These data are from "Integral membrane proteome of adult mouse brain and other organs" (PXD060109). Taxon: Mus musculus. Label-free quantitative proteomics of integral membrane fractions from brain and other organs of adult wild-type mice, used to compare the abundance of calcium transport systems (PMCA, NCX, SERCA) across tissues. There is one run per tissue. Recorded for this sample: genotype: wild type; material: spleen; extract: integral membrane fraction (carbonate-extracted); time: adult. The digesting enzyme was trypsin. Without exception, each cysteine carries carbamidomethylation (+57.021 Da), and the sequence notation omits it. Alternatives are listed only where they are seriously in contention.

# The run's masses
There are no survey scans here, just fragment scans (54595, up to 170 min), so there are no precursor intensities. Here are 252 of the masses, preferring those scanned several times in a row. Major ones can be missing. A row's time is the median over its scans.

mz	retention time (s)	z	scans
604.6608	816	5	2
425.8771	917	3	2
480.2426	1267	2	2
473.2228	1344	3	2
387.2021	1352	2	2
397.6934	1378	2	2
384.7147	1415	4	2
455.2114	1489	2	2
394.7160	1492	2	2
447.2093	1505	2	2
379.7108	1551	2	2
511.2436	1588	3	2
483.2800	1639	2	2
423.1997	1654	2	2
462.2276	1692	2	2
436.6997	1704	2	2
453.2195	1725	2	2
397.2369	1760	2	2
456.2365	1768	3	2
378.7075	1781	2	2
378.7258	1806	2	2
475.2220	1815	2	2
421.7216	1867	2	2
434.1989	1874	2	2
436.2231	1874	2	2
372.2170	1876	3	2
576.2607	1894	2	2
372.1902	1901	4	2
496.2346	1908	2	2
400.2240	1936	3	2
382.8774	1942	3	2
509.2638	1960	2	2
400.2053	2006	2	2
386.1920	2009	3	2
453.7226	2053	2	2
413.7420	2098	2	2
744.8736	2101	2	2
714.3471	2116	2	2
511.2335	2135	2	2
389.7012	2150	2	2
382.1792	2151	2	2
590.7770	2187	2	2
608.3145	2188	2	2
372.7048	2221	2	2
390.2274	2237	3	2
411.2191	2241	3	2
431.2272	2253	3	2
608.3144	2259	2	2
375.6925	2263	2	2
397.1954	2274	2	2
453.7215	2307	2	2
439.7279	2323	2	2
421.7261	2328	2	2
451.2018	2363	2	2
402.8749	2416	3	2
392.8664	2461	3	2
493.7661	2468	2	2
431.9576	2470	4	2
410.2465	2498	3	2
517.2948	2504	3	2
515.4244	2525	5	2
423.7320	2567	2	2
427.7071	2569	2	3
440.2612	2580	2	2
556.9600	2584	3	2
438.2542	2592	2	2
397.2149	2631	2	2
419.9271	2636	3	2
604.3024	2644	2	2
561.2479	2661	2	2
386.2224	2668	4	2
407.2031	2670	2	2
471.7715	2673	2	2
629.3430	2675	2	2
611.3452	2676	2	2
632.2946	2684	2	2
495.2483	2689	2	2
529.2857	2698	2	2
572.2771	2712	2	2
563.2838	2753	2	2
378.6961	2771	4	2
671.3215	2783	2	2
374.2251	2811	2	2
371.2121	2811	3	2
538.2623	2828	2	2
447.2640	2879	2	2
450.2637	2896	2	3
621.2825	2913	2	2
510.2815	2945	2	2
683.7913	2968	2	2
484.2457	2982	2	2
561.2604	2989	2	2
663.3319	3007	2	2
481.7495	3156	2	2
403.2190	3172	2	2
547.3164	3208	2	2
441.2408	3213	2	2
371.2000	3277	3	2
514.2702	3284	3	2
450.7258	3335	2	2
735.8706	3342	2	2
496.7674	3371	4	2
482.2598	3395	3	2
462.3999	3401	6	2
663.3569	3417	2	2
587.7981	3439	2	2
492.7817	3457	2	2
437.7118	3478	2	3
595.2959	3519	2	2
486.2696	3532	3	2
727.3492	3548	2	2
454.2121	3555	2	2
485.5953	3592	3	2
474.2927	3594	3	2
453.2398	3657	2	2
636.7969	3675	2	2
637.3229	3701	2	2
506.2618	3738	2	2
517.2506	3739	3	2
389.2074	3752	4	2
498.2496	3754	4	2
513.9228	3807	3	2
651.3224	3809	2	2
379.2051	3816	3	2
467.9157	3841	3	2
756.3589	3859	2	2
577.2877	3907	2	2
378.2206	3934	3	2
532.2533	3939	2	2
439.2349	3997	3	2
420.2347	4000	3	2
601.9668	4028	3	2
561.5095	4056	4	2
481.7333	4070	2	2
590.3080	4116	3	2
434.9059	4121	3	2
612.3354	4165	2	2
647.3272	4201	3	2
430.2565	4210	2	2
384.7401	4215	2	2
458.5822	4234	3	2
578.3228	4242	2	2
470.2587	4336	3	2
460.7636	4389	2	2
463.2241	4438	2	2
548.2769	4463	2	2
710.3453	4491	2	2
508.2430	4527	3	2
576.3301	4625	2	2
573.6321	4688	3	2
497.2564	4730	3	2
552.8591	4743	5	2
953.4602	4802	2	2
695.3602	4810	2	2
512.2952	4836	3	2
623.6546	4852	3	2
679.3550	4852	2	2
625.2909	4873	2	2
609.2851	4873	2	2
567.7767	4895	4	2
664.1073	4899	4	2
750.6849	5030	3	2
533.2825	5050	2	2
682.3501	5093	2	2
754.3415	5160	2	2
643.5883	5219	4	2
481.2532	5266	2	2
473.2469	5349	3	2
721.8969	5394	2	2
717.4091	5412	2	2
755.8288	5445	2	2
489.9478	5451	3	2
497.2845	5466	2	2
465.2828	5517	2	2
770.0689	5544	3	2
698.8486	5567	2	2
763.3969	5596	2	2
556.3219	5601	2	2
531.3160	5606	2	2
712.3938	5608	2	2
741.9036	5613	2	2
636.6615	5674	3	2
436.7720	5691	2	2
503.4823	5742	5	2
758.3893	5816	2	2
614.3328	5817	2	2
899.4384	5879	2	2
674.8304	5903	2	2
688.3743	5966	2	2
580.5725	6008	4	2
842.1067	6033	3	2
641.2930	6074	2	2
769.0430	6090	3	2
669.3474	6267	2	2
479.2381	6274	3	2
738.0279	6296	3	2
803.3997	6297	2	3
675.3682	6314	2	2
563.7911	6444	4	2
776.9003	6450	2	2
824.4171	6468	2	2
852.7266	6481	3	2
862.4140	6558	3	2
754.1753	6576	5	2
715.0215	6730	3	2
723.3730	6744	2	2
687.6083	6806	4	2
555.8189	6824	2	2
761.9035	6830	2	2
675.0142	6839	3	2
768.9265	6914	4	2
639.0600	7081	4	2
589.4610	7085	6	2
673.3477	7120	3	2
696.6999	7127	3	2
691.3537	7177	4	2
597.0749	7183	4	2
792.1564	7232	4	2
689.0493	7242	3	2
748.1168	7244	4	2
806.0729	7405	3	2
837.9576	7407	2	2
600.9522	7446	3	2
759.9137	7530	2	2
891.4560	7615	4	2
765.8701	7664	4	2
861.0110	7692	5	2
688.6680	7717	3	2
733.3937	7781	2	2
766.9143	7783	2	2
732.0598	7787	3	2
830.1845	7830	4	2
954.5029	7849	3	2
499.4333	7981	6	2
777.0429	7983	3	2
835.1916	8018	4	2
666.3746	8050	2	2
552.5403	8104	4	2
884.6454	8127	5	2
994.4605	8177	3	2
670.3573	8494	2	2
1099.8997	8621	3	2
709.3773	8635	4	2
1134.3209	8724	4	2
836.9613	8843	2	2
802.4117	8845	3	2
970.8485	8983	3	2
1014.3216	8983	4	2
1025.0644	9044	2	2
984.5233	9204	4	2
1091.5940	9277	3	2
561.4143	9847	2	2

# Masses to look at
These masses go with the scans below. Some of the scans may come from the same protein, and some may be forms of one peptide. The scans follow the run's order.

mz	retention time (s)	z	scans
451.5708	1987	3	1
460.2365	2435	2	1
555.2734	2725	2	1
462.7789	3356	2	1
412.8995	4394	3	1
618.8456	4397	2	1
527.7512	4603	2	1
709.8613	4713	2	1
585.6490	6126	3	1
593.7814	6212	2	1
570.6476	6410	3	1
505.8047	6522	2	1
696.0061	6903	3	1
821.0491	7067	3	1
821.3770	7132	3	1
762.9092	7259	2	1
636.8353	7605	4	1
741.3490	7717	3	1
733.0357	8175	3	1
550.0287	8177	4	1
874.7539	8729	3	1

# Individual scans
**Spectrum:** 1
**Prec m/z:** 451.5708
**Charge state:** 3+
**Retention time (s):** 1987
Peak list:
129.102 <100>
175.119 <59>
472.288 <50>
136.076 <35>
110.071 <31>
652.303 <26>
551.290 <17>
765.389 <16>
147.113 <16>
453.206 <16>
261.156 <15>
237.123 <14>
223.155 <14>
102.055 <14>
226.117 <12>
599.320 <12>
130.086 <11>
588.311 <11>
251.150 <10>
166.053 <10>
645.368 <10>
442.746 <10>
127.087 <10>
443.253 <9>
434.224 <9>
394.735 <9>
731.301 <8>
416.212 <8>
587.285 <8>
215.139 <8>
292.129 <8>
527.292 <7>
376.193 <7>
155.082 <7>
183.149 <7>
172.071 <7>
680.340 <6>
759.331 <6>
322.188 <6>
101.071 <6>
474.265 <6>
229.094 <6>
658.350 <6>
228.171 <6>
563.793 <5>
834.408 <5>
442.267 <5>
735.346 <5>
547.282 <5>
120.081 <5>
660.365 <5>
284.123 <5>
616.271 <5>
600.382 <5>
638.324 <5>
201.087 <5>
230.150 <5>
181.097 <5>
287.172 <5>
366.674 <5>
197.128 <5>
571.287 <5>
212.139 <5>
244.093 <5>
Peak assignments: {"147.113": "y1 +K", "261.156": "y2 +N", "474.265": "y4 +NV", "588.311": "y5 +N", "735.346": "y6 +M(ox)", "834.408": "y7 +V", "228.171": "b2 +VK", "765.389": "b6", "129.102": "y1-H2O", "130.086": "y1-NH3", "571.287": "y5-NH3", "101.071": "immonium Q", "136.076": "immonium Y"}
Possible identities:
1. VKYQVM(ox)NNVNK, probability 0.99
Source protein: Anoctamin-6 (Ano6, Q6P9J9)

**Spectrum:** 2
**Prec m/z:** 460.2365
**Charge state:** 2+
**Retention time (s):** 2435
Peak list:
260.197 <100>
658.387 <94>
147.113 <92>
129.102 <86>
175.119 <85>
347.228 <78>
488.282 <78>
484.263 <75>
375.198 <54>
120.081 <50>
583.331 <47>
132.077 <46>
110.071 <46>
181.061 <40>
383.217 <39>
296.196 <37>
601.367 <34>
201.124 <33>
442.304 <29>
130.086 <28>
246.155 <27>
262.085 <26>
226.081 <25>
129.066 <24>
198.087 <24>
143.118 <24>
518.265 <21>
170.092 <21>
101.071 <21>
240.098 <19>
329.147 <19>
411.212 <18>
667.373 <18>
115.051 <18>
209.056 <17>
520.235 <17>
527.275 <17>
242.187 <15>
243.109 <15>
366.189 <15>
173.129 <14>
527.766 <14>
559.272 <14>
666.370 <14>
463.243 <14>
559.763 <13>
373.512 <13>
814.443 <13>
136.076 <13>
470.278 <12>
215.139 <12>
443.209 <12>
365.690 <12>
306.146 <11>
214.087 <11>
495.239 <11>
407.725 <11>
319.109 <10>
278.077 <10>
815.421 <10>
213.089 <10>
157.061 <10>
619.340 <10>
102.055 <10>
Peak assignments: {"175.119": "y1 +R", "375.198": "y3 +AE", "488.282": "y4 +I", "601.367": "y5 +I", "658.387": "y6 +G", "262.085": "b2 +NM(ox)", "319.109": "b3 +G", "198.087": "b2-CH4SO", "102.055": "immonium E"}
Possible identities:
1. NM(ox)GIIAER, probability 0.99
Source protein: Anoctamin-6 (Ano6, Q6P9J9)

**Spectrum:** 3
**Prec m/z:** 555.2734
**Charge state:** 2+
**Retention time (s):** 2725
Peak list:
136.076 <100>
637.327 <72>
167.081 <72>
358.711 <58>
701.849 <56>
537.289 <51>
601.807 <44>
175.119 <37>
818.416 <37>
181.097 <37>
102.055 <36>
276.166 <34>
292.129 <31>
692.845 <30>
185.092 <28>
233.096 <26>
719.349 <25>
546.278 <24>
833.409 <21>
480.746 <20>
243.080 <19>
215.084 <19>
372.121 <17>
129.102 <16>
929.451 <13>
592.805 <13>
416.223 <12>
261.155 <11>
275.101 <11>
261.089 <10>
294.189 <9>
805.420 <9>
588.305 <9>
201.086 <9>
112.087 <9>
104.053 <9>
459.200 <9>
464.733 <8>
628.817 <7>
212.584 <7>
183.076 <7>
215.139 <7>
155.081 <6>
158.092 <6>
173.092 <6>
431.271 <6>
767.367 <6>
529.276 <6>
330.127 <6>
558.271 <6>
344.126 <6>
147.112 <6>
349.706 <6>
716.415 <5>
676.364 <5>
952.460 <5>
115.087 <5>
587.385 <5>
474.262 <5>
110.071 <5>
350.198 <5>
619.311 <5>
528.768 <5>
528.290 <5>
Relative to scan 1, the neutral mass is about 243.16 Da lighter. Recurring here: that scan's y1, y2, y4 and y5.
Peak assignments: {"147.112": "y1 +K", "261.155": "y2 +N", "474.262": "y4 +NV", "588.305": "y5 +N", "719.349": "y6 +M", "818.416": "y7 +V", "292.129": "b2 +YQ", "129.102": "y1-H2O", "929.451": "y8-NH3", "275.101": "b2-NH3", "459.200": "internal VMNN", "104.053": "immonium M", "136.076": "immonium Y"}
Possible identities:
1. YQVMNNVNK, probability 0.99
Source protein: Anoctamin-6 (Ano6, Q6P9J9)

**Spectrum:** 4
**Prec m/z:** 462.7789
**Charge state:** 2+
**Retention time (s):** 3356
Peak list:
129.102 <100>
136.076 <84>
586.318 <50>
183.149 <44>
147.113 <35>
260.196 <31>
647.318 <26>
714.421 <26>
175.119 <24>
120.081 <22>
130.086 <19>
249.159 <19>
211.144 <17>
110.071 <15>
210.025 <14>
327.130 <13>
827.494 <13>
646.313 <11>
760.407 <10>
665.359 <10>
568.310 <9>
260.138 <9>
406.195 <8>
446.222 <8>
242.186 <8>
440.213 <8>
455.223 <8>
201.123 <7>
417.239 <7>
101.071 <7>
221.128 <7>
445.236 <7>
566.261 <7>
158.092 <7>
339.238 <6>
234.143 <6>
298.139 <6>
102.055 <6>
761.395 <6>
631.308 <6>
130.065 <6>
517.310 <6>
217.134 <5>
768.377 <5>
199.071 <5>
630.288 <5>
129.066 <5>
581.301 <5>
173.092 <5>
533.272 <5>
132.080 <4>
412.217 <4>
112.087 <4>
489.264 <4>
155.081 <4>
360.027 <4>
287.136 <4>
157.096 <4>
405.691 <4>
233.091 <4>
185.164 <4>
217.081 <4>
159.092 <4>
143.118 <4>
Peak assignments: {"147.113": "y1 +K", "260.196": "y2 +L", "489.264": "y4 +ND", "586.318": "y5 +P", "714.421": "y6 +K", "827.494": "y7 +L", "211.144": "b2 +PL", "339.238": "b3 +K", "665.359": "b6 +PND", "129.102": "y1-H2O", "130.086": "y1-NH3", "242.186": "y2-H2O", "568.310": "y5-H2O", "183.149": "a2", "327.130": "internal PND", "440.213": "internal PNDL", "455.223": "internal KPND"}
Possible identities:
1. PLKPNDLK, probability 0.99
Source protein: Anoctamin-6 (Ano6, Q6P9J9)

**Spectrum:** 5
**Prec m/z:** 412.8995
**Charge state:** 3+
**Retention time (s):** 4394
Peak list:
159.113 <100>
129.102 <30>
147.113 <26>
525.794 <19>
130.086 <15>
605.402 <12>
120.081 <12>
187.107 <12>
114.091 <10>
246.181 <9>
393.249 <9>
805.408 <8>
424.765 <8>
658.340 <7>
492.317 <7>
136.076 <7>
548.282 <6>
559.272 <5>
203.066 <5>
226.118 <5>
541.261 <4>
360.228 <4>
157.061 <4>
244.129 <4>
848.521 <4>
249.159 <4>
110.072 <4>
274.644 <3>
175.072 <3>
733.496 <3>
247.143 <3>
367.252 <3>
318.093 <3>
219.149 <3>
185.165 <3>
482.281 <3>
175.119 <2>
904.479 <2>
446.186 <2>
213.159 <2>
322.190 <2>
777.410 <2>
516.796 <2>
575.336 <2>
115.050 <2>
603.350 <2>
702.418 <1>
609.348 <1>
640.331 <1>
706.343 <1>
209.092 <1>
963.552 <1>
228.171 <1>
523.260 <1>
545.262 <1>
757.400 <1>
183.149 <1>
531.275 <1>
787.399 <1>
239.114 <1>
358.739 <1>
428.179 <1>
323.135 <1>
Peak assignments: {"147.113": "y1 +K", "246.181": "y2 +V", "393.249": "y3 +F", "492.317": "y4 +V", "605.402": "y5 +L", "733.496": "y6 +K", "367.252": "y6²⁺", "848.521": "y7 +D", "424.765": "y7²⁺", "963.552": "y8 +D", "482.281": "y8²⁺", "525.794": "y9²⁺ +S", "187.107": "b2 +SV", "129.102": "y1-H2O", "130.086": "y1-NH3", "228.171": "y2-H2O", "358.739": "y6-NH3²⁺", "159.113": "a2", "175.072": "internal SD-CO", "185.165": "internal LV-CO", "203.066": "internal SD", "213.159": "internal LV", "219.149": "internal VF-CO", "244.129": "internal DK", "247.143": "internal VF", "318.093": "internal SDD", "360.228": "internal LVF", "446.186": "internal SDDK", "120.081": "immonium F"}
Possible identities:
1. SVSDDKLVFVK, probability 0.99
Source protein: Anoctamin-6 (Ano6, Q6P9J9)

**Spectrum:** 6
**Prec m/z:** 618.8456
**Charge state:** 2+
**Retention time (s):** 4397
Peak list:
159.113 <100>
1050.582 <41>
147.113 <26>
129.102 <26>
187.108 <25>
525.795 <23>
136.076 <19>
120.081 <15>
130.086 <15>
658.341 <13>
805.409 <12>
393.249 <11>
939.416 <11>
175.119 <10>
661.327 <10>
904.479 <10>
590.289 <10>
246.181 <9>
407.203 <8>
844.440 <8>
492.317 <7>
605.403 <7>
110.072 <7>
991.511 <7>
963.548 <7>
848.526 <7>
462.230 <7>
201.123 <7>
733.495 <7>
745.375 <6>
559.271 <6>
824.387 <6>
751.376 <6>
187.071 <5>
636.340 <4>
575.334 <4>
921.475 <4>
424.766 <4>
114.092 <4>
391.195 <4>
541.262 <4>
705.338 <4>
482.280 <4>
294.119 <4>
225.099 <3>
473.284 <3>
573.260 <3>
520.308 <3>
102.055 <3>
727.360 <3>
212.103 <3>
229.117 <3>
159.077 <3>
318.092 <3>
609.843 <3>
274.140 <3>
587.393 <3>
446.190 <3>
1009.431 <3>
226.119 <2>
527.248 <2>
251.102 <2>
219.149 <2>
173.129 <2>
The same neutral mass as scan 5, at another charge and at about the same time. Shared peaks include that scan's y4, y5, y6, y7, y7²⁺, y8, y8²⁺ and y9²⁺.
Peak assignments: {"147.113": "y1 +K", "246.181": "y2 +V", "393.249": "y3 +F", "492.317": "y4 +V", "605.403": "y5 +L", "733.495": "y6 +K", "848.526": "y7 +D", "424.766": "y7²⁺", "963.548": "y8 +D", "482.280": "y8²⁺", "1050.582": "y9 +S", "525.795": "y9²⁺", "575.334": "y10²⁺ +V", "187.108": "b2 +SV", "274.140": "b3 +S", "745.375": "b7", "844.440": "b8 +V", "991.511": "b9 +F", "129.102": "y1-H2O", "130.086": "y1-NH3", "727.360": "b7-H2O", "159.113": "a2", "609.843": "precursor-H2O²⁺", "318.092": "internal SDD", "446.190": "internal SDDK", "120.081": "immonium F"}
Possible identities:
1. SVSDDKLVFVK, probability 0.99
Source protein: Anoctamin-6 (Ano6, Q6P9J9)

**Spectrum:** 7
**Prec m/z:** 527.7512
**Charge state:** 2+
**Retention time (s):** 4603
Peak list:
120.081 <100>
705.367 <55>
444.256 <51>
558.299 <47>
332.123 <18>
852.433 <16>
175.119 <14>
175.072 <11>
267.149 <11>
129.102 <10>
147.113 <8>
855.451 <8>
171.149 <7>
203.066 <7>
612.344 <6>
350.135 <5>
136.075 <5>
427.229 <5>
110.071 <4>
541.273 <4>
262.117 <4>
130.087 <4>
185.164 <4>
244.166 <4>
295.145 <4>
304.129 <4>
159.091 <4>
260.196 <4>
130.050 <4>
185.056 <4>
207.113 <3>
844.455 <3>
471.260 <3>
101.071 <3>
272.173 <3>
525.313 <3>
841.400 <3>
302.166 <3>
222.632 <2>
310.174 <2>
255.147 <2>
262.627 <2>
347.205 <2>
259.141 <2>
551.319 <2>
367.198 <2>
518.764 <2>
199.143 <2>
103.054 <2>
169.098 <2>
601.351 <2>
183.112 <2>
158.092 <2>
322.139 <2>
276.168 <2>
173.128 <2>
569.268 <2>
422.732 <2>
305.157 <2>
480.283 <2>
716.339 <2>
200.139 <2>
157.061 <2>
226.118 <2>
Peak assignments: {"175.119": "y1 +R", "276.168": "y2 +T", "347.205": "y3 +A", "444.256": "y4 +P", "222.632": "y4²⁺", "558.299": "y5 +N", "705.367": "y6 +F", "852.433": "y7 +F", "203.066": "b2 +DS", "350.135": "b3 +F", "158.092": "y1-NH3", "259.141": "y2-NH3", "427.229": "y4-NH3", "541.273": "y5-NH3", "185.056": "b2-H2O", "332.123": "b3-H2O", "175.072": "a2", "322.139": "a3", "169.098": "internal PA", "262.117": "internal FN", "267.149": "internal FF-CO", "295.145": "internal FF", "120.081": "immonium F"}
Possible identities:
1. DSFFNPATR, probability 0.99
Source protein: Anoctamin-6 (Ano6, Q6P9J9)

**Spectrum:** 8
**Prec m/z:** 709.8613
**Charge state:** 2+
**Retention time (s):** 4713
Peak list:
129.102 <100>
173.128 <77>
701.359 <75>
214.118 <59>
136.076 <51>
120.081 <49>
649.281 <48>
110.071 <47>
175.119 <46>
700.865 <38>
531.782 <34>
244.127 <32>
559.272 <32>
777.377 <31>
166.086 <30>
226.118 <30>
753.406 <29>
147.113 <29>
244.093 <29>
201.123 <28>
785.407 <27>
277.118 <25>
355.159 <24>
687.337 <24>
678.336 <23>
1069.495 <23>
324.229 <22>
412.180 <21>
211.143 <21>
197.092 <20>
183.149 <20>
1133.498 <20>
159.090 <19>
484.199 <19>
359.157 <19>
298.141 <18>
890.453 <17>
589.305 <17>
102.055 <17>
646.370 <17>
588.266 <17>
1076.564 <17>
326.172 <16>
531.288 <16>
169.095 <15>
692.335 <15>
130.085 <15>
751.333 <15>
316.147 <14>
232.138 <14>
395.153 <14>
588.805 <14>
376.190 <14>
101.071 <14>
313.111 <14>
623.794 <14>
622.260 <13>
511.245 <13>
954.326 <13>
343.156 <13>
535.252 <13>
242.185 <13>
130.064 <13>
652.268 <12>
Peak assignments: {"166.086": "y1 +F", "649.281": "y5", "777.377": "y6 +K", "890.453": "y7 +I", "1076.564": "y9 +SV", "214.118": "b2 +VN", "343.156": "b3 +E", "277.118": "y2-H2O", "197.092": "b2-NH3", "412.180": "b4-H2O", "511.245": "b5-H2O", "753.406": "b7-NH3", "298.141": "internal ESV-H2O", "316.147": "internal ESV", "355.159": "internal PEQ", "484.199": "internal PEQE", "101.071": "immonium Q", "102.055": "immonium E", "120.081": "immonium F"}
Possible identities:
1. VNESVIKPEQEF, probability 0.99
Source protein: Anoctamin-6 (Ano6, Q6P9J9)

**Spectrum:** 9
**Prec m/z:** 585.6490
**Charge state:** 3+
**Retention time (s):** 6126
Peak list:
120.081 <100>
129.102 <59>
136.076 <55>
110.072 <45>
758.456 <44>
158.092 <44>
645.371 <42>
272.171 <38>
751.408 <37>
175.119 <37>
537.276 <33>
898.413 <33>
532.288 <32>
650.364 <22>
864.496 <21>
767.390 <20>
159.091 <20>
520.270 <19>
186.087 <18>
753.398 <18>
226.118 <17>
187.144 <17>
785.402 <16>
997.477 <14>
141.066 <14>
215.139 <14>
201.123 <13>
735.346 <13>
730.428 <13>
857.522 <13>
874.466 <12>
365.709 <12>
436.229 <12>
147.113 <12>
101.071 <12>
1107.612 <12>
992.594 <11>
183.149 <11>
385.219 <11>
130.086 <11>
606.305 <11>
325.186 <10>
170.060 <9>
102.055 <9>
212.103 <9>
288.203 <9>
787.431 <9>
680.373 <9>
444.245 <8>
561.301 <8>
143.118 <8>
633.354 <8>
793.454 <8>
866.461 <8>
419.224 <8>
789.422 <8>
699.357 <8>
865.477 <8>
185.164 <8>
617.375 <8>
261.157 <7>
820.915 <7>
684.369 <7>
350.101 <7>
Peak assignments: {"147.113": "y1 +K", "606.305": "y5", "735.346": "y6 +E", "898.413": "y7 +Y", "997.477": "y8 +V", "385.219": "b3 +RID", "532.288": "b4 +F", "645.371": "b5 +I", "758.456": "b6 +L", "857.522": "b7 +V", "129.102": "y1-H2O", "130.086": "y1-NH3", "617.375": "a5", "102.055": "immonium E", "120.081": "immonium F", "136.076": "immonium Y"}
Possible identities:
1. RIDFILVYEDESKK, probability 0.99
Source protein: Anoctamin-6 (Ano6, Q6P9J9)

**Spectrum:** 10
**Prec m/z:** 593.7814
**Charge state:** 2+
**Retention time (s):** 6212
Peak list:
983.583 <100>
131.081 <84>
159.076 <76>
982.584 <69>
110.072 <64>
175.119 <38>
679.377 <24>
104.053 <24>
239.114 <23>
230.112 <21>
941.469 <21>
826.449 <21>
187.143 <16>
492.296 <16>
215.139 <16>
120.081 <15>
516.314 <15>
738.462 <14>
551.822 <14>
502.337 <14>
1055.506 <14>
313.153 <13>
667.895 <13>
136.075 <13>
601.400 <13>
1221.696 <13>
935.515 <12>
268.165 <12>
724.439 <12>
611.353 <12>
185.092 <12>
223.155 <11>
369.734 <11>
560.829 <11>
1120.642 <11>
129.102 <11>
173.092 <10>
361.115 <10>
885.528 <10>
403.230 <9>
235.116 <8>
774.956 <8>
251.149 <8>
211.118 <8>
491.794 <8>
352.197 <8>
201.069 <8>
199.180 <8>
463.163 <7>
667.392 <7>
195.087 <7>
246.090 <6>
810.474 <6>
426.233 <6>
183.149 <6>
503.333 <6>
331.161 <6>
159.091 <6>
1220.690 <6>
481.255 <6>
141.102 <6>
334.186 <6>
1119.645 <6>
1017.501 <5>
Peak assignments: {"175.119": "y1 +R", "403.230": "y3 +LD", "516.314": "y4 +I", "679.377": "y5 +Y", "826.449": "y6 +F", "941.469": "y7 +D", "1055.506": "y8 +N", "246.090": "b2 +MN", "361.115": "b3 +D", "104.053": "immonium M", "120.081": "immonium F", "136.075": "immonium Y"}
Possible identities:
1. MNDFYILDR, probability 0.99
Source protein: Anoctamin-6 (Ano6, Q6P9J9)

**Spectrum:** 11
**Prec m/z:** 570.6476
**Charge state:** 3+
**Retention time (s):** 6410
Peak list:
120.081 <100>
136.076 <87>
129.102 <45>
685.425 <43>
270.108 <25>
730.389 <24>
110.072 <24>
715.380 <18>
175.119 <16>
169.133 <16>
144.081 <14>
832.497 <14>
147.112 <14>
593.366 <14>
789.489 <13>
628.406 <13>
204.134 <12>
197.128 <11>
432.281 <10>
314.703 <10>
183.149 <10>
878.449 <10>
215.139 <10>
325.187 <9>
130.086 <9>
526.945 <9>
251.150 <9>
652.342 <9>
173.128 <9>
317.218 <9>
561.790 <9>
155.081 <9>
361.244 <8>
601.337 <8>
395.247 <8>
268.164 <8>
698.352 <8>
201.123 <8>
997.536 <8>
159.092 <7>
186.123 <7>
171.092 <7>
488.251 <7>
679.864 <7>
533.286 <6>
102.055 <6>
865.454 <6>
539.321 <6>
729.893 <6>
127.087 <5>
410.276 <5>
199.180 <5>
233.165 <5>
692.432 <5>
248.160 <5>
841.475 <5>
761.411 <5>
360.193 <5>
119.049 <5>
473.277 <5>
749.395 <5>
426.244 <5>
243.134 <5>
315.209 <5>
Peak assignments: {"147.112": "y1 +K", "204.134": "y2 +G", "317.218": "y3 +L", "593.366": "y5 +YL", "692.432": "y6 +V", "789.489": "y7 +P", "395.247": "y7²⁺", "186.123": "b2 +GK", "652.342": "b6", "749.395": "b7 +P", "129.102": "y1-H2O", "130.086": "y1-NH3", "270.108": "internal PGD", "360.193": "internal PVY", "473.277": "internal PVYL", "120.081": "immonium F", "136.076": "immonium Y"}
Possible identities:
1. GKFVGYPGDPVYLLGK, probability 0.98
Source protein: Anoctamin-6 (Ano6, Q6P9J9)
Apparently also in the isolation window: KVMEINYFGPVALTK (3+), giving y2 248.160, y3 361.244, y4 432.281, b4 488.251, b5 601.337, y6 628.406, y7 685.425, b6 715.380, y8 832.497, b7 878.449

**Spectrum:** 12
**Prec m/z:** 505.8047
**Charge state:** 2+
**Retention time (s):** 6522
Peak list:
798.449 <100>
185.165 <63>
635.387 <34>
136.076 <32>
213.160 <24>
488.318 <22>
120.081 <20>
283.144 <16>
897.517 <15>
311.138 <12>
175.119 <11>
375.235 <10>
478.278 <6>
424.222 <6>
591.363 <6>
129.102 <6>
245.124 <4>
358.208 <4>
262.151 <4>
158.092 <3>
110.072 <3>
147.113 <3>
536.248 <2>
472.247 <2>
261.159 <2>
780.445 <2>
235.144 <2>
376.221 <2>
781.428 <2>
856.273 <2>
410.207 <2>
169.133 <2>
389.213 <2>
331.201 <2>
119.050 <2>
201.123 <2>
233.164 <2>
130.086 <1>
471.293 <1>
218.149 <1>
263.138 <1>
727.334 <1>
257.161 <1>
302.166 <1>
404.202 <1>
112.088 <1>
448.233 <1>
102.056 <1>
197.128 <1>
Peak assignments: {"175.119": "y1 +R", "262.151": "y2 +S", "375.235": "y3 +L", "488.318": "y4 +I", "635.387": "y5 +F", "798.449": "y6 +Y", "897.517": "y7 +V", "213.160": "b2 +IV", "376.221": "b3 +Y", "158.092": "y1-NH3", "245.124": "y2-NH3", "471.293": "y4-NH3", "780.445": "y6-H2O", "781.428": "y6-NH3", "358.208": "b3-H2O", "185.165": "a2", "201.123": "internal LS", "233.164": "internal FI-CO", "235.144": "internal VY-CO", "261.159": "internal FI", "263.138": "internal VY", "283.144": "internal YF-CO", "311.138": "internal YF", "410.207": "internal VYF", "424.222": "internal YFI", "112.088": "immonium R-NH3", "120.081": "immonium F", "136.076": "immonium Y"}
Possible identities:
1. IVYFILSR, probability 0.99
Source protein: Anoctamin-6 (Ano6, Q6P9J9)

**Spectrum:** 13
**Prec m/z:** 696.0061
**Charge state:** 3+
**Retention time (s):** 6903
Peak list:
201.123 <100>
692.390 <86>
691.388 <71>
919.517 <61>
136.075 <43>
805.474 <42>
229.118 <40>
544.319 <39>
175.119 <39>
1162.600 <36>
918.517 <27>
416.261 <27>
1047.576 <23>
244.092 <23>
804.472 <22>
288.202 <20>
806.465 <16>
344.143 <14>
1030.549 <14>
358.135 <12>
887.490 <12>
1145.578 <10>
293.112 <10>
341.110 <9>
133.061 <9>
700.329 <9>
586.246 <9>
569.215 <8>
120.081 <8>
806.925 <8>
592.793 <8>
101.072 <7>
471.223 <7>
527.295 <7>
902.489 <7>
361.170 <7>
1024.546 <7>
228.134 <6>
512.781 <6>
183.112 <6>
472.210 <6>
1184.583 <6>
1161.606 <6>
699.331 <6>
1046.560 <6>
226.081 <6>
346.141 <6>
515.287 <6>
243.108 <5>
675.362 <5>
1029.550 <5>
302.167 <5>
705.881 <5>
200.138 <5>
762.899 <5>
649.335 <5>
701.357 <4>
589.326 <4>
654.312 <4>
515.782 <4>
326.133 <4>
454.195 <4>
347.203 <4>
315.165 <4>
Peak assignments: {"175.119": "y1 +R", "347.203": "y3 +AT", "589.326": "y5 +LE", "887.490": "y8 +GLQ", "1024.546": "y9 +H", "512.781": "y9²⁺", "1184.583": "y10 +C", "592.793": "y10²⁺", "649.335": "y11²⁺ +I", "705.881": "y12²⁺ +L", "762.899": "y13²⁺ +N", "346.141": "b3 +(pyro)-QAY", "101.072": "immonium Q", "136.075": "immonium Y"}
Possible identities:
1. (pyro)-QAYESNLICHGLQLEATR, probability 0.90
Source protein: Anoctamin-6 (Ano6, Q6P9J9)
Apparently also in the isolation window: DLDQNLFQQLR (2+), giving b2 229.118, y2 288.202, b3 344.143, y3 416.261, y4 544.319, b5 586.246, y5 691.388, b6 699.331, y6 804.472, y7 918.517, y9 1161.606

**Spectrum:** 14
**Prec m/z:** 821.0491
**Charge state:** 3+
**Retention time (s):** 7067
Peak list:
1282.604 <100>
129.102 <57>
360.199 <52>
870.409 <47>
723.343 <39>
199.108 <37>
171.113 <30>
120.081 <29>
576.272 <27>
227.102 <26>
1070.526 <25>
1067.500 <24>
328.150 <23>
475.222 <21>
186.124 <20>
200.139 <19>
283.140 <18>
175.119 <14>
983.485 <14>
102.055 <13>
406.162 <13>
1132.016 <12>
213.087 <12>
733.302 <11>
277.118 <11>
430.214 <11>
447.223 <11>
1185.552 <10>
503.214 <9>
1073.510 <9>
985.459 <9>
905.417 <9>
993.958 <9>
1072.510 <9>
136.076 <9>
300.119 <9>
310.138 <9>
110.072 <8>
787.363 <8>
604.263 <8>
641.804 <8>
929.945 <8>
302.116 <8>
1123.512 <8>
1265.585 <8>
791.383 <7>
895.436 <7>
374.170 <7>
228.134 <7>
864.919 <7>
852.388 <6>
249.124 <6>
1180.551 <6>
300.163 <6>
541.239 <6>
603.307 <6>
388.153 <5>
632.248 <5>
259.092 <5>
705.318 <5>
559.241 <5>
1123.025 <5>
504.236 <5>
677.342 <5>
Peak assignments: {"175.119": "y1 +R", "360.199": "y3 +GQ", "576.272": "y5 +TD", "723.343": "y6 +F", "870.409": "y7 +F", "983.485": "y8 +L", "1070.526": "y9 +S", "1185.552": "y10 +D", "1282.604": "y11 +P", "641.804": "y11²⁺", "791.383": "y14²⁺ +NGK", "864.919": "y15²⁺ +F", "1067.500": "y18²⁺ +FEE", "1132.016": "y19²⁺ +E", "1180.551": "y20²⁺ +P", "199.108": "b2 +TP", "328.150": "b3 +E", "475.222": "b4 +F", "604.263": "b5 +E", "733.302": "b6 +E", "993.958": "b17²⁺", "559.241": "y5-NH3", "1265.585": "y11-NH3", "1123.512": "y19-NH3²⁺", "310.138": "b3-H2O", "787.363": "b14-H2O²⁺", "171.113": "a2", "447.223": "a4", "186.124": "internal GK", "213.087": "internal PD", "227.102": "internal PE", "249.124": "internal FT", "259.092": "internal EE", "277.118": "internal EF", "300.119": "internal PDS", "374.170": "internal PEF", "388.153": "internal EFE-H2O", "406.162": "internal EFE", "503.214": "internal PEFE", "102.055": "immonium E", "120.081": "immonium F"}
Possible identities:
1. TPEFEEFNGKPDSLFFTDGQR, probability 0.99
Source protein: Anoctamin-6 (Ano6, Q6P9J9)

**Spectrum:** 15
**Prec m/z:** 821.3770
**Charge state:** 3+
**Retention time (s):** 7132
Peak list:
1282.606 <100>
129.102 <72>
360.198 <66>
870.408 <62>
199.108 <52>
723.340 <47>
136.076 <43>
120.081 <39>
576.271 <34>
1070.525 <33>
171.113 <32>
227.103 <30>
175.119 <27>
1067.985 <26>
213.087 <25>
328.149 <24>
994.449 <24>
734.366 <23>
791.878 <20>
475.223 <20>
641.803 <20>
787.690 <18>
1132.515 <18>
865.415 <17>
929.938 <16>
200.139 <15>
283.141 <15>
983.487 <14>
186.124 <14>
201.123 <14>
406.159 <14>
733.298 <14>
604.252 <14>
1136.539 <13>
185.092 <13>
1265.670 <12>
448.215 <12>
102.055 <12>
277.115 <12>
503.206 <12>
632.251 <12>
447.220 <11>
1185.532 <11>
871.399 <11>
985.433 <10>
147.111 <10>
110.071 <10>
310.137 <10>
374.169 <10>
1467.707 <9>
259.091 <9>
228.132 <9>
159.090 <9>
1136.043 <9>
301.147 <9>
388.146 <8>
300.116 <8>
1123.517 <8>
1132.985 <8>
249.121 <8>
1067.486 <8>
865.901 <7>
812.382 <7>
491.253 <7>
Against scan 14, this peptide measures about 0.98 Da heavier. The peaks in common include scan 14's y3, y5, y6, y7, y8, y9, y11 and y11²⁺. Shifted by that mass, divided by the ion's charge: that scan's b17²⁺ to 994.449, y14²⁺ to 791.878, y15²⁺ to 865.415, y18²⁺ to 1067.985, y19²⁺ to 1132.515.
Peak assignments: {"175.119": "y1 +R", "360.198": "y3 +GQ", "576.271": "y5 +TD", "723.340": "y6 +F", "870.408": "y7 +F", "983.487": "y8 +L", "1070.525": "y9 +S", "1282.606": "y11 +PD", "641.803": "y11²⁺", "1467.707": "y13 +GK", "734.366": "y13²⁺", "791.878": "y14²⁺ +N(deam)", "865.415": "y15²⁺ +F", "929.938": "y16²⁺ +E", "1067.985": "y18²⁺ +FE", "1132.515": "y19²⁺ +E", "787.690": "y20³⁺ +P", "199.108": "b2 +TP", "328.149": "b3 +E", "475.223": "b4 +F", "604.252": "b5 +E", "733.298": "b6 +E", "994.449": "b17²⁺", "1123.517": "y19-H2O²⁺", "310.137": "b3-H2O", "985.433": "b17-H2O²⁺", "171.113": "a2", "447.220": "a4", "185.092": "internal PD-CO", "186.124": "internal GK", "201.123": "internal SL", "213.087": "internal PD", "227.103": "internal PE", "249.121": "internal FT", "259.091": "internal EE", "277.115": "internal EF", "300.116": "internal PDS", "301.147": "internal N(deam)GK", "374.169": "internal PEF", "406.159": "internal EFE", "448.215": "internal FN(deam)GK", "632.251": "internal PEFEE", "102.055": "immonium E", "120.081": "immonium F"}
Possible identities:
1. TPEFEEFN(deam)GKPDSLFFTDGQR, probability 0.99
Source protein: Anoctamin-6 (Ano6, Q6P9J9)

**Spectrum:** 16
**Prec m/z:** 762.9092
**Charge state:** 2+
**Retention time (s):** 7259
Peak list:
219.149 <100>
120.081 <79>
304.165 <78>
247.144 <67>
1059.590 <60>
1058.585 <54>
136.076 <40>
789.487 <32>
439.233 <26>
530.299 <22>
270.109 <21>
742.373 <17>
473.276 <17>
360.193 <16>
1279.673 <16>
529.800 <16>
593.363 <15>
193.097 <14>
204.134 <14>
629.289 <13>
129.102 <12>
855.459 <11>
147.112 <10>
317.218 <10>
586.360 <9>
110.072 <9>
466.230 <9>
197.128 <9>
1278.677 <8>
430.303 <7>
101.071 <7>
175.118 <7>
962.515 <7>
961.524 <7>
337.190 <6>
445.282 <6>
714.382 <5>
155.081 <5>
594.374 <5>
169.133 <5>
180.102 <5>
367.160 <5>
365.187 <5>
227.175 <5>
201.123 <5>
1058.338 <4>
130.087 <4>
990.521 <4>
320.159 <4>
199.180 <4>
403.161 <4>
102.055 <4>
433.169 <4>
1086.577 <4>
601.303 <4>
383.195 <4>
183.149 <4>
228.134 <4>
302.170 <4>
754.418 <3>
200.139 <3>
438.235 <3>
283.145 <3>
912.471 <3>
Against scan 11, the neutral mass is about 185.12 Da lighter. Recurring here: scan 11's y1, y2, y3, y5 and y7.
Peak assignments: {"147.112": "y1 +K", "204.134": "y2 +G", "317.218": "y3 +L", "430.303": "y4 +L", "593.363": "y5 +Y", "789.487": "y7 +PV", "961.524": "y9 +GD", "1058.585": "y10 +P", "529.800": "y10²⁺", "1278.677": "y12 +GY", "247.144": "b2 +FV", "304.165": "b3 +G", "129.102": "y1-H2O", "130.087": "y1-NH3", "219.149": "a2", "155.081": "internal PG", "169.133": "internal PV-CO", "197.128": "internal PV", "199.180": "internal LL-CO", "227.175": "internal LL", "270.109": "internal PGD", "320.159": "internal VGY", "360.193": "internal PVY", "367.160": "internal PGDP", "433.169": "internal YPGD", "466.230": "internal PGDPV", "473.276": "internal PVYL", "586.360": "internal PVYLL", "629.289": "internal PGDPVY", "120.081": "immonium F", "136.076": "immonium Y", "1059.590": "y10 iso1"}
Possible identities:
1. FVGYPGDPVYLLGK, probability 0.99
Source protein: Anoctamin-6 (Ano6, Q6P9J9)

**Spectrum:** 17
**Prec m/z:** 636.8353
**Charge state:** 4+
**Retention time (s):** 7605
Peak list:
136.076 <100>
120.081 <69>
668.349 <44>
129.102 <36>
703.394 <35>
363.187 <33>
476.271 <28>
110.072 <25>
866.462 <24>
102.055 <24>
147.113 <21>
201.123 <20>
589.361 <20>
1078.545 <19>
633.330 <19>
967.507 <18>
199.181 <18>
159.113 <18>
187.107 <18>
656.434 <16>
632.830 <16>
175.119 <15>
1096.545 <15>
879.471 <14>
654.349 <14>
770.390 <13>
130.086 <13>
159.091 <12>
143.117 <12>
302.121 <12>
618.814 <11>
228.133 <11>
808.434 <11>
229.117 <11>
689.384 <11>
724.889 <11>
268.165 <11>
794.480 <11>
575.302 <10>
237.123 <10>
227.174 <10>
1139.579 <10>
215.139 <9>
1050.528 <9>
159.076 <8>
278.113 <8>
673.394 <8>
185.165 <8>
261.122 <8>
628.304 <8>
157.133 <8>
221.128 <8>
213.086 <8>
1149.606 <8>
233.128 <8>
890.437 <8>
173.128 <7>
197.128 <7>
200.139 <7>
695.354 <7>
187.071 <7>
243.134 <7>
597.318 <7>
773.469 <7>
Peak assignments: {"147.113": "y1 +K", "363.187": "y3 +SE", "476.271": "y4 +L", "589.361": "y5 +L", "703.394": "y6 +N", "866.462": "y7 +Y", "967.507": "y8 +T", "1096.545": "y9 +E", "187.107": "b2 +VS", "597.318": "b11²⁺", "632.830": "b12²⁺ +A", "668.349": "b13²⁺ +A", "724.889": "b14²⁺ +I", "129.102": "y1-H2O", "130.086": "y1-NH3", "1078.545": "y9-H2O", "268.165": "b3-H2O", "159.113": "a2", "159.076": "internal DA-CO", "173.128": "internal LS-CO", "187.071": "internal DA", "199.181": "internal LL-CO", "200.139": "internal NL-CO", "201.123": "internal LS", "215.139": "internal IE-CO", "227.174": "internal LL", "228.133": "internal NL", "229.117": "internal DI", "243.134": "internal IE", "278.113": "internal YN", "102.055": "immonium E", "110.072": "immonium H", "136.076": "immonium Y", "633.330": "b12²⁺ iso1"}
Possible identities:
1. VSVGIHKEDIDAAIETYNLLSEK, probability 0.99
Source protein: Ribonucleoside-diphosphate reductase large subunit (Rrm1, P07742)

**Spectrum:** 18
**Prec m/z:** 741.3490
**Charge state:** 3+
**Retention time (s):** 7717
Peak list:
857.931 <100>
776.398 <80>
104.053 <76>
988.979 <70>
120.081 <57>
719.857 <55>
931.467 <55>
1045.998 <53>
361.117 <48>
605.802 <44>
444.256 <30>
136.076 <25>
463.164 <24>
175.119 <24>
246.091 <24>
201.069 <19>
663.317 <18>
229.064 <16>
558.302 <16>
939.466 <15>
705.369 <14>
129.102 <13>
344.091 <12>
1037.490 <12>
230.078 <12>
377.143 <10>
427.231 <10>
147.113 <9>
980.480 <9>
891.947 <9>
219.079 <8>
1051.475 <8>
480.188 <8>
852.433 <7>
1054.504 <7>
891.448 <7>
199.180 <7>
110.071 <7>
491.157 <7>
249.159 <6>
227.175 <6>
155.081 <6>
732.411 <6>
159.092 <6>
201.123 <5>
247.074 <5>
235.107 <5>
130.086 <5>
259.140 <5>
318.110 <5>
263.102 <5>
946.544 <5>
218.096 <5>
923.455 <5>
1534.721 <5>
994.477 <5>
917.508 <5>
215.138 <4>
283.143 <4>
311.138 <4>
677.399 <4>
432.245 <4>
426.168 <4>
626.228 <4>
Against scan 10, this peptide measures about 1035.48 Da heavier. Shared peaks include scan 10's b2, b3 and y1.
Peak assignments: {"175.119": "y1 +R", "444.256": "y4 +PAT", "558.302": "y5 +N", "705.369": "y6 +F", "852.433": "y7 +F", "939.466": "y8 +S", "1054.504": "y9 +D", "605.802": "y10²⁺ +R", "663.317": "y11²⁺ +D", "719.857": "y12²⁺ +L", "776.398": "y13²⁺ +I", "857.931": "y14²⁺ +Y", "931.467": "y15²⁺ +F", "988.979": "y16²⁺ +D", "1045.998": "y17²⁺ +N", "246.091": "b2 +MN", "361.117": "b3 +D", "259.140": "y2-NH3", "427.231": "y4-NH3", "1037.490": "y17-NH3²⁺", "229.064": "b2-NH3", "344.091": "b3-NH3", "491.157": "b4-NH3", "218.096": "a2", "199.180": "internal IL-CO", "227.175": "internal IL", "230.078": "internal ND", "235.107": "internal SF", "263.102": "internal DF", "283.143": "internal FY-CO", "311.138": "internal FY", "377.143": "internal NDF", "426.168": "internal DFY", "104.053": "immonium M", "120.081": "immonium F", "136.076": "immonium Y"}
Possible identities:
1. MNDFYILDRDSFFNPATR, probability 0.99
Source protein: Anoctamin-6 (Ano6, Q6P9J9)

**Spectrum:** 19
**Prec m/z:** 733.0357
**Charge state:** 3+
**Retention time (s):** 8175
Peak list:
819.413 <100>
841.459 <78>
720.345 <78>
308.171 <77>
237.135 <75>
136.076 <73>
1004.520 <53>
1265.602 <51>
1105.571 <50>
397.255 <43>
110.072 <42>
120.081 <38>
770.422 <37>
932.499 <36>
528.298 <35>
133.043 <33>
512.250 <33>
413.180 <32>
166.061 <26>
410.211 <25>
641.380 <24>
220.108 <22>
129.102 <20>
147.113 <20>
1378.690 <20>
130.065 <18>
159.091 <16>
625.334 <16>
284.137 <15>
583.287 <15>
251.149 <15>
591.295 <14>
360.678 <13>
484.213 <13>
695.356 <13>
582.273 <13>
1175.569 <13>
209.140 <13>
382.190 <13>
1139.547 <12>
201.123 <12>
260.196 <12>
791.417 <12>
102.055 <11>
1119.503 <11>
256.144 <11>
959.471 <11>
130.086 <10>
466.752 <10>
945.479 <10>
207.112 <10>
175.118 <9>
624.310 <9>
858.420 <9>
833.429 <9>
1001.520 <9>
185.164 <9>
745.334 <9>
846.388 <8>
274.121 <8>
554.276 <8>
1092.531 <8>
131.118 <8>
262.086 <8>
Peak assignments: {"147.113": "y1 +K", "260.196": "y2 +I", "397.255": "y3 +H", "528.298": "y4 +M", "641.380": "y5 +I", "770.422": "y6 +E", "841.459": "y7 +A", "1004.520": "y8 +Y", "1105.571": "y9 +T", "1265.602": "y10 +C", "1378.690": "y11 +L", "237.135": "b2 +VH", "308.171": "b3 +A", "720.345": "b6 +PWE", "360.678": "b6²⁺", "819.413": "b7 +V", "410.211": "b7²⁺", "932.499": "b8 +L", "466.752": "b8²⁺", "1092.531": "b9 +C", "129.102": "y1-H2O", "130.086": "y1-NH3", "1175.569": "b10-H2O", "209.140": "a2", "791.417": "a7", "251.149": "internal HI", "256.144": "internal PW-CO", "262.086": "internal CT", "274.121": "internal LC", "284.137": "internal PW", "382.190": "internal IMH", "413.180": "internal PWE", "512.250": "internal PWEV", "625.334": "internal PWEVL", "102.055": "immonium E", "110.072": "immonium H", "133.043": "immonium C(cam)", "136.076": "immonium Y", "159.091": "immonium W"}
Possible identities:
1. VHAPWEVLCTYAEIMHIK, probability 0.99
Source protein: Anoctamin-6 (Ano6, Q6P9J9)

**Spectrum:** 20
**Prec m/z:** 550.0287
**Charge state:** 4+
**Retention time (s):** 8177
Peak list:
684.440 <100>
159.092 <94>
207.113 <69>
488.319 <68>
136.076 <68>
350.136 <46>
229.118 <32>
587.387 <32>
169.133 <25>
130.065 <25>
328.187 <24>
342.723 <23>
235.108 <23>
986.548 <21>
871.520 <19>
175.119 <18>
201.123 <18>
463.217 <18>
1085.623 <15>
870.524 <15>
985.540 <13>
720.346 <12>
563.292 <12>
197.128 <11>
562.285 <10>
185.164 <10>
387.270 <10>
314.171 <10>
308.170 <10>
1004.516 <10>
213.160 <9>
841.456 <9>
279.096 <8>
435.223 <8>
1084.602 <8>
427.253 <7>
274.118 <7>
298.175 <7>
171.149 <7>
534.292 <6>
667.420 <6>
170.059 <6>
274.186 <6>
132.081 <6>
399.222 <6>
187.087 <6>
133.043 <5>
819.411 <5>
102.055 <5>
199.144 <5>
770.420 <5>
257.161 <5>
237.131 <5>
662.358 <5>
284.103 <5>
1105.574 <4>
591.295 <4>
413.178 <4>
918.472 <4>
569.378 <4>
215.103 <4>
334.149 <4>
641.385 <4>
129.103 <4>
The same neutral mass as scan 19, at another charge and at about the same time. Recurring here: that scan's b3, b6, b7, y5, y6, y7, y8 and y9.
Peak assignments: {"641.385": "y5", "770.420": "y6 +E", "841.456": "y7 +A", "1004.516": "y8 +Y", "1105.574": "y9 +T", "237.131": "b2 +VH", "308.170": "b3 +A", "591.295": "b5 +PW", "720.346": "b6 +E", "819.411": "b7 +V", "129.103": "y1-H2O", "314.171": "internal AEI", "413.178": "internal PWE", "102.055": "immonium E", "133.043": "immonium C(cam)", "136.076": "immonium Y", "159.092": "immonium W"}
Possible identities:
1. VHAPWEVLCTYAEIMHIK, probability 0.99
Source protein: Anoctamin-6 (Ano6, Q6P9J9)
Apparently also in the isolation window: AYDLVVDWPVTLVR (3+), giving y1 175.119, b2 235.108, y2 274.186, b3 350.136, y3 387.270, b4 463.217, y4 488.319, b5 562.285, y5 587.387, y6 684.440, y8 985.540

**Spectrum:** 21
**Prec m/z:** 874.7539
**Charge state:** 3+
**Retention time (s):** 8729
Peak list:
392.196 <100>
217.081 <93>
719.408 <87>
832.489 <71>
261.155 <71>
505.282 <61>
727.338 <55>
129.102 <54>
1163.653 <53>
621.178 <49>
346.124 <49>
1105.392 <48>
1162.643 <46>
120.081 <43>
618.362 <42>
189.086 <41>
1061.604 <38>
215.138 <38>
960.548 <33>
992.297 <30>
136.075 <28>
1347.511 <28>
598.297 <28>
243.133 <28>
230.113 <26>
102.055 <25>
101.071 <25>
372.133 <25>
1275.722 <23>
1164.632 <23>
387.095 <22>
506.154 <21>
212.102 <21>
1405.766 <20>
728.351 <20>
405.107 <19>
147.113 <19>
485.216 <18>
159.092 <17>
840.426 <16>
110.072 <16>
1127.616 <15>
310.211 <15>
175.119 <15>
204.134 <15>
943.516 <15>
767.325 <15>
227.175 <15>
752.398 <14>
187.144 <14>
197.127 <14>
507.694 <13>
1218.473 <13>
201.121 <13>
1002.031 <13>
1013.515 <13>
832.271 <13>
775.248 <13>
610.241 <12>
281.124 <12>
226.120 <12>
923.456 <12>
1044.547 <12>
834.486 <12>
Peak assignments: {"147.113": "y1 +K", "204.134": "y2 +G", "261.155": "y3 +G", "392.196": "y4 +M", "505.282": "y5 +I", "618.362": "y6 +I", "719.408": "y7 +T", "832.489": "y8 +L", "960.548": "y9 +Q", "1061.604": "y10 +T", "1162.643": "y11 +T", "1275.722": "y12 +L", "217.081": "b2 +SE", "346.124": "b3 +E", "506.154": "b4 +C", "621.178": "b5 +D", "775.248": "b7 +PG", "832.271": "b8 +G", "992.297": "b9 +C", "1105.392": "b10 +L", "1218.473": "b11 +L", "1347.511": "b12 +E", "129.102": "y1-H2O", "943.516": "y9-NH3", "189.086": "a2", "187.144": "internal LT-CO", "197.127": "internal LT-H2O", "212.102": "internal PGG", "215.138": "internal LT", "227.175": "internal LL", "230.113": "internal TQ", "243.133": "internal LE", "372.133": "internal PGGC", "387.095": "internal ECD-H2O", "405.107": "internal ECD", "485.216": "internal PGGCL", "598.297": "internal PGGCLL", "101.071": "immonium Q", "102.055": "immonium E", "1163.653": "y11 iso1"}
Possible identities:
1. SEECDPGGCLLELTTQLTIIMGGK, probability 0.99
Source protein: Anoctamin-6 (Ano6, Q6P9J9)

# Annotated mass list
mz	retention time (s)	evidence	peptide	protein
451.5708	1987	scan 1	VKYQVM(ox)NNVNK	Ano6
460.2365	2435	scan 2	NM(ox)GIIAER	Ano6
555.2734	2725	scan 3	YQVMNNVNK	Ano6
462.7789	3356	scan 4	PLKPNDLK	Ano6
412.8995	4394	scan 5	SVSDDKLVFVK	Ano6
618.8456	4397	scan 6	SVSDDKLVFVK	Ano6
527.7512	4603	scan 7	DSFFNPATR	Ano6
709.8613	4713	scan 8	VNESVIKPEQEF	Ano6
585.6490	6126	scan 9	RIDFILVYEDESKK	Ano6
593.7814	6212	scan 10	MNDFYILDR	Ano6
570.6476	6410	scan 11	GKFVGYPGDPVYLLGK	Ano6
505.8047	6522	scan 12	IVYFILSR	Ano6
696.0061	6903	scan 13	(pyro)-QAYESNLICHGLQLEATR	Ano6
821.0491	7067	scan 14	TPEFEEFNGKPDSLFFTDGQR	Ano6
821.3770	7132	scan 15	TPEFEEFN(deam)GKPDSLFFTDGQR	Ano6
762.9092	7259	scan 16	FVGYPGDPVYLLGK	Ano6
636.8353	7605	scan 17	VSVGIHKEDIDAAIETYNLLSEK	Rrm1
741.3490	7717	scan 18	MNDFYILDRDSFFNPATR	Ano6
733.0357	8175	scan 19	VHAPWEVLCTYAEIMHIK	Ano6
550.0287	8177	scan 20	VHAPWEVLCTYAEIMHIK	Ano6
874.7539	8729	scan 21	SEECDPGGCLLELTTQLTIIMGGK	Ano6

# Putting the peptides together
- Scans 1, 2, 3, 4, 5, 6, 7, 8, 9, 10, 11, 12, 13, 14, 15, 16, 18, 19, 20 and 21: 17 peptides of Anoctamin-6 (Ano6, Q6P9J9). These scans cover residues 49-83, 99-145, 147-154, 171-182, 192-209, 212-230, 575-590, 593-616 and 890-897 of its 911 residues.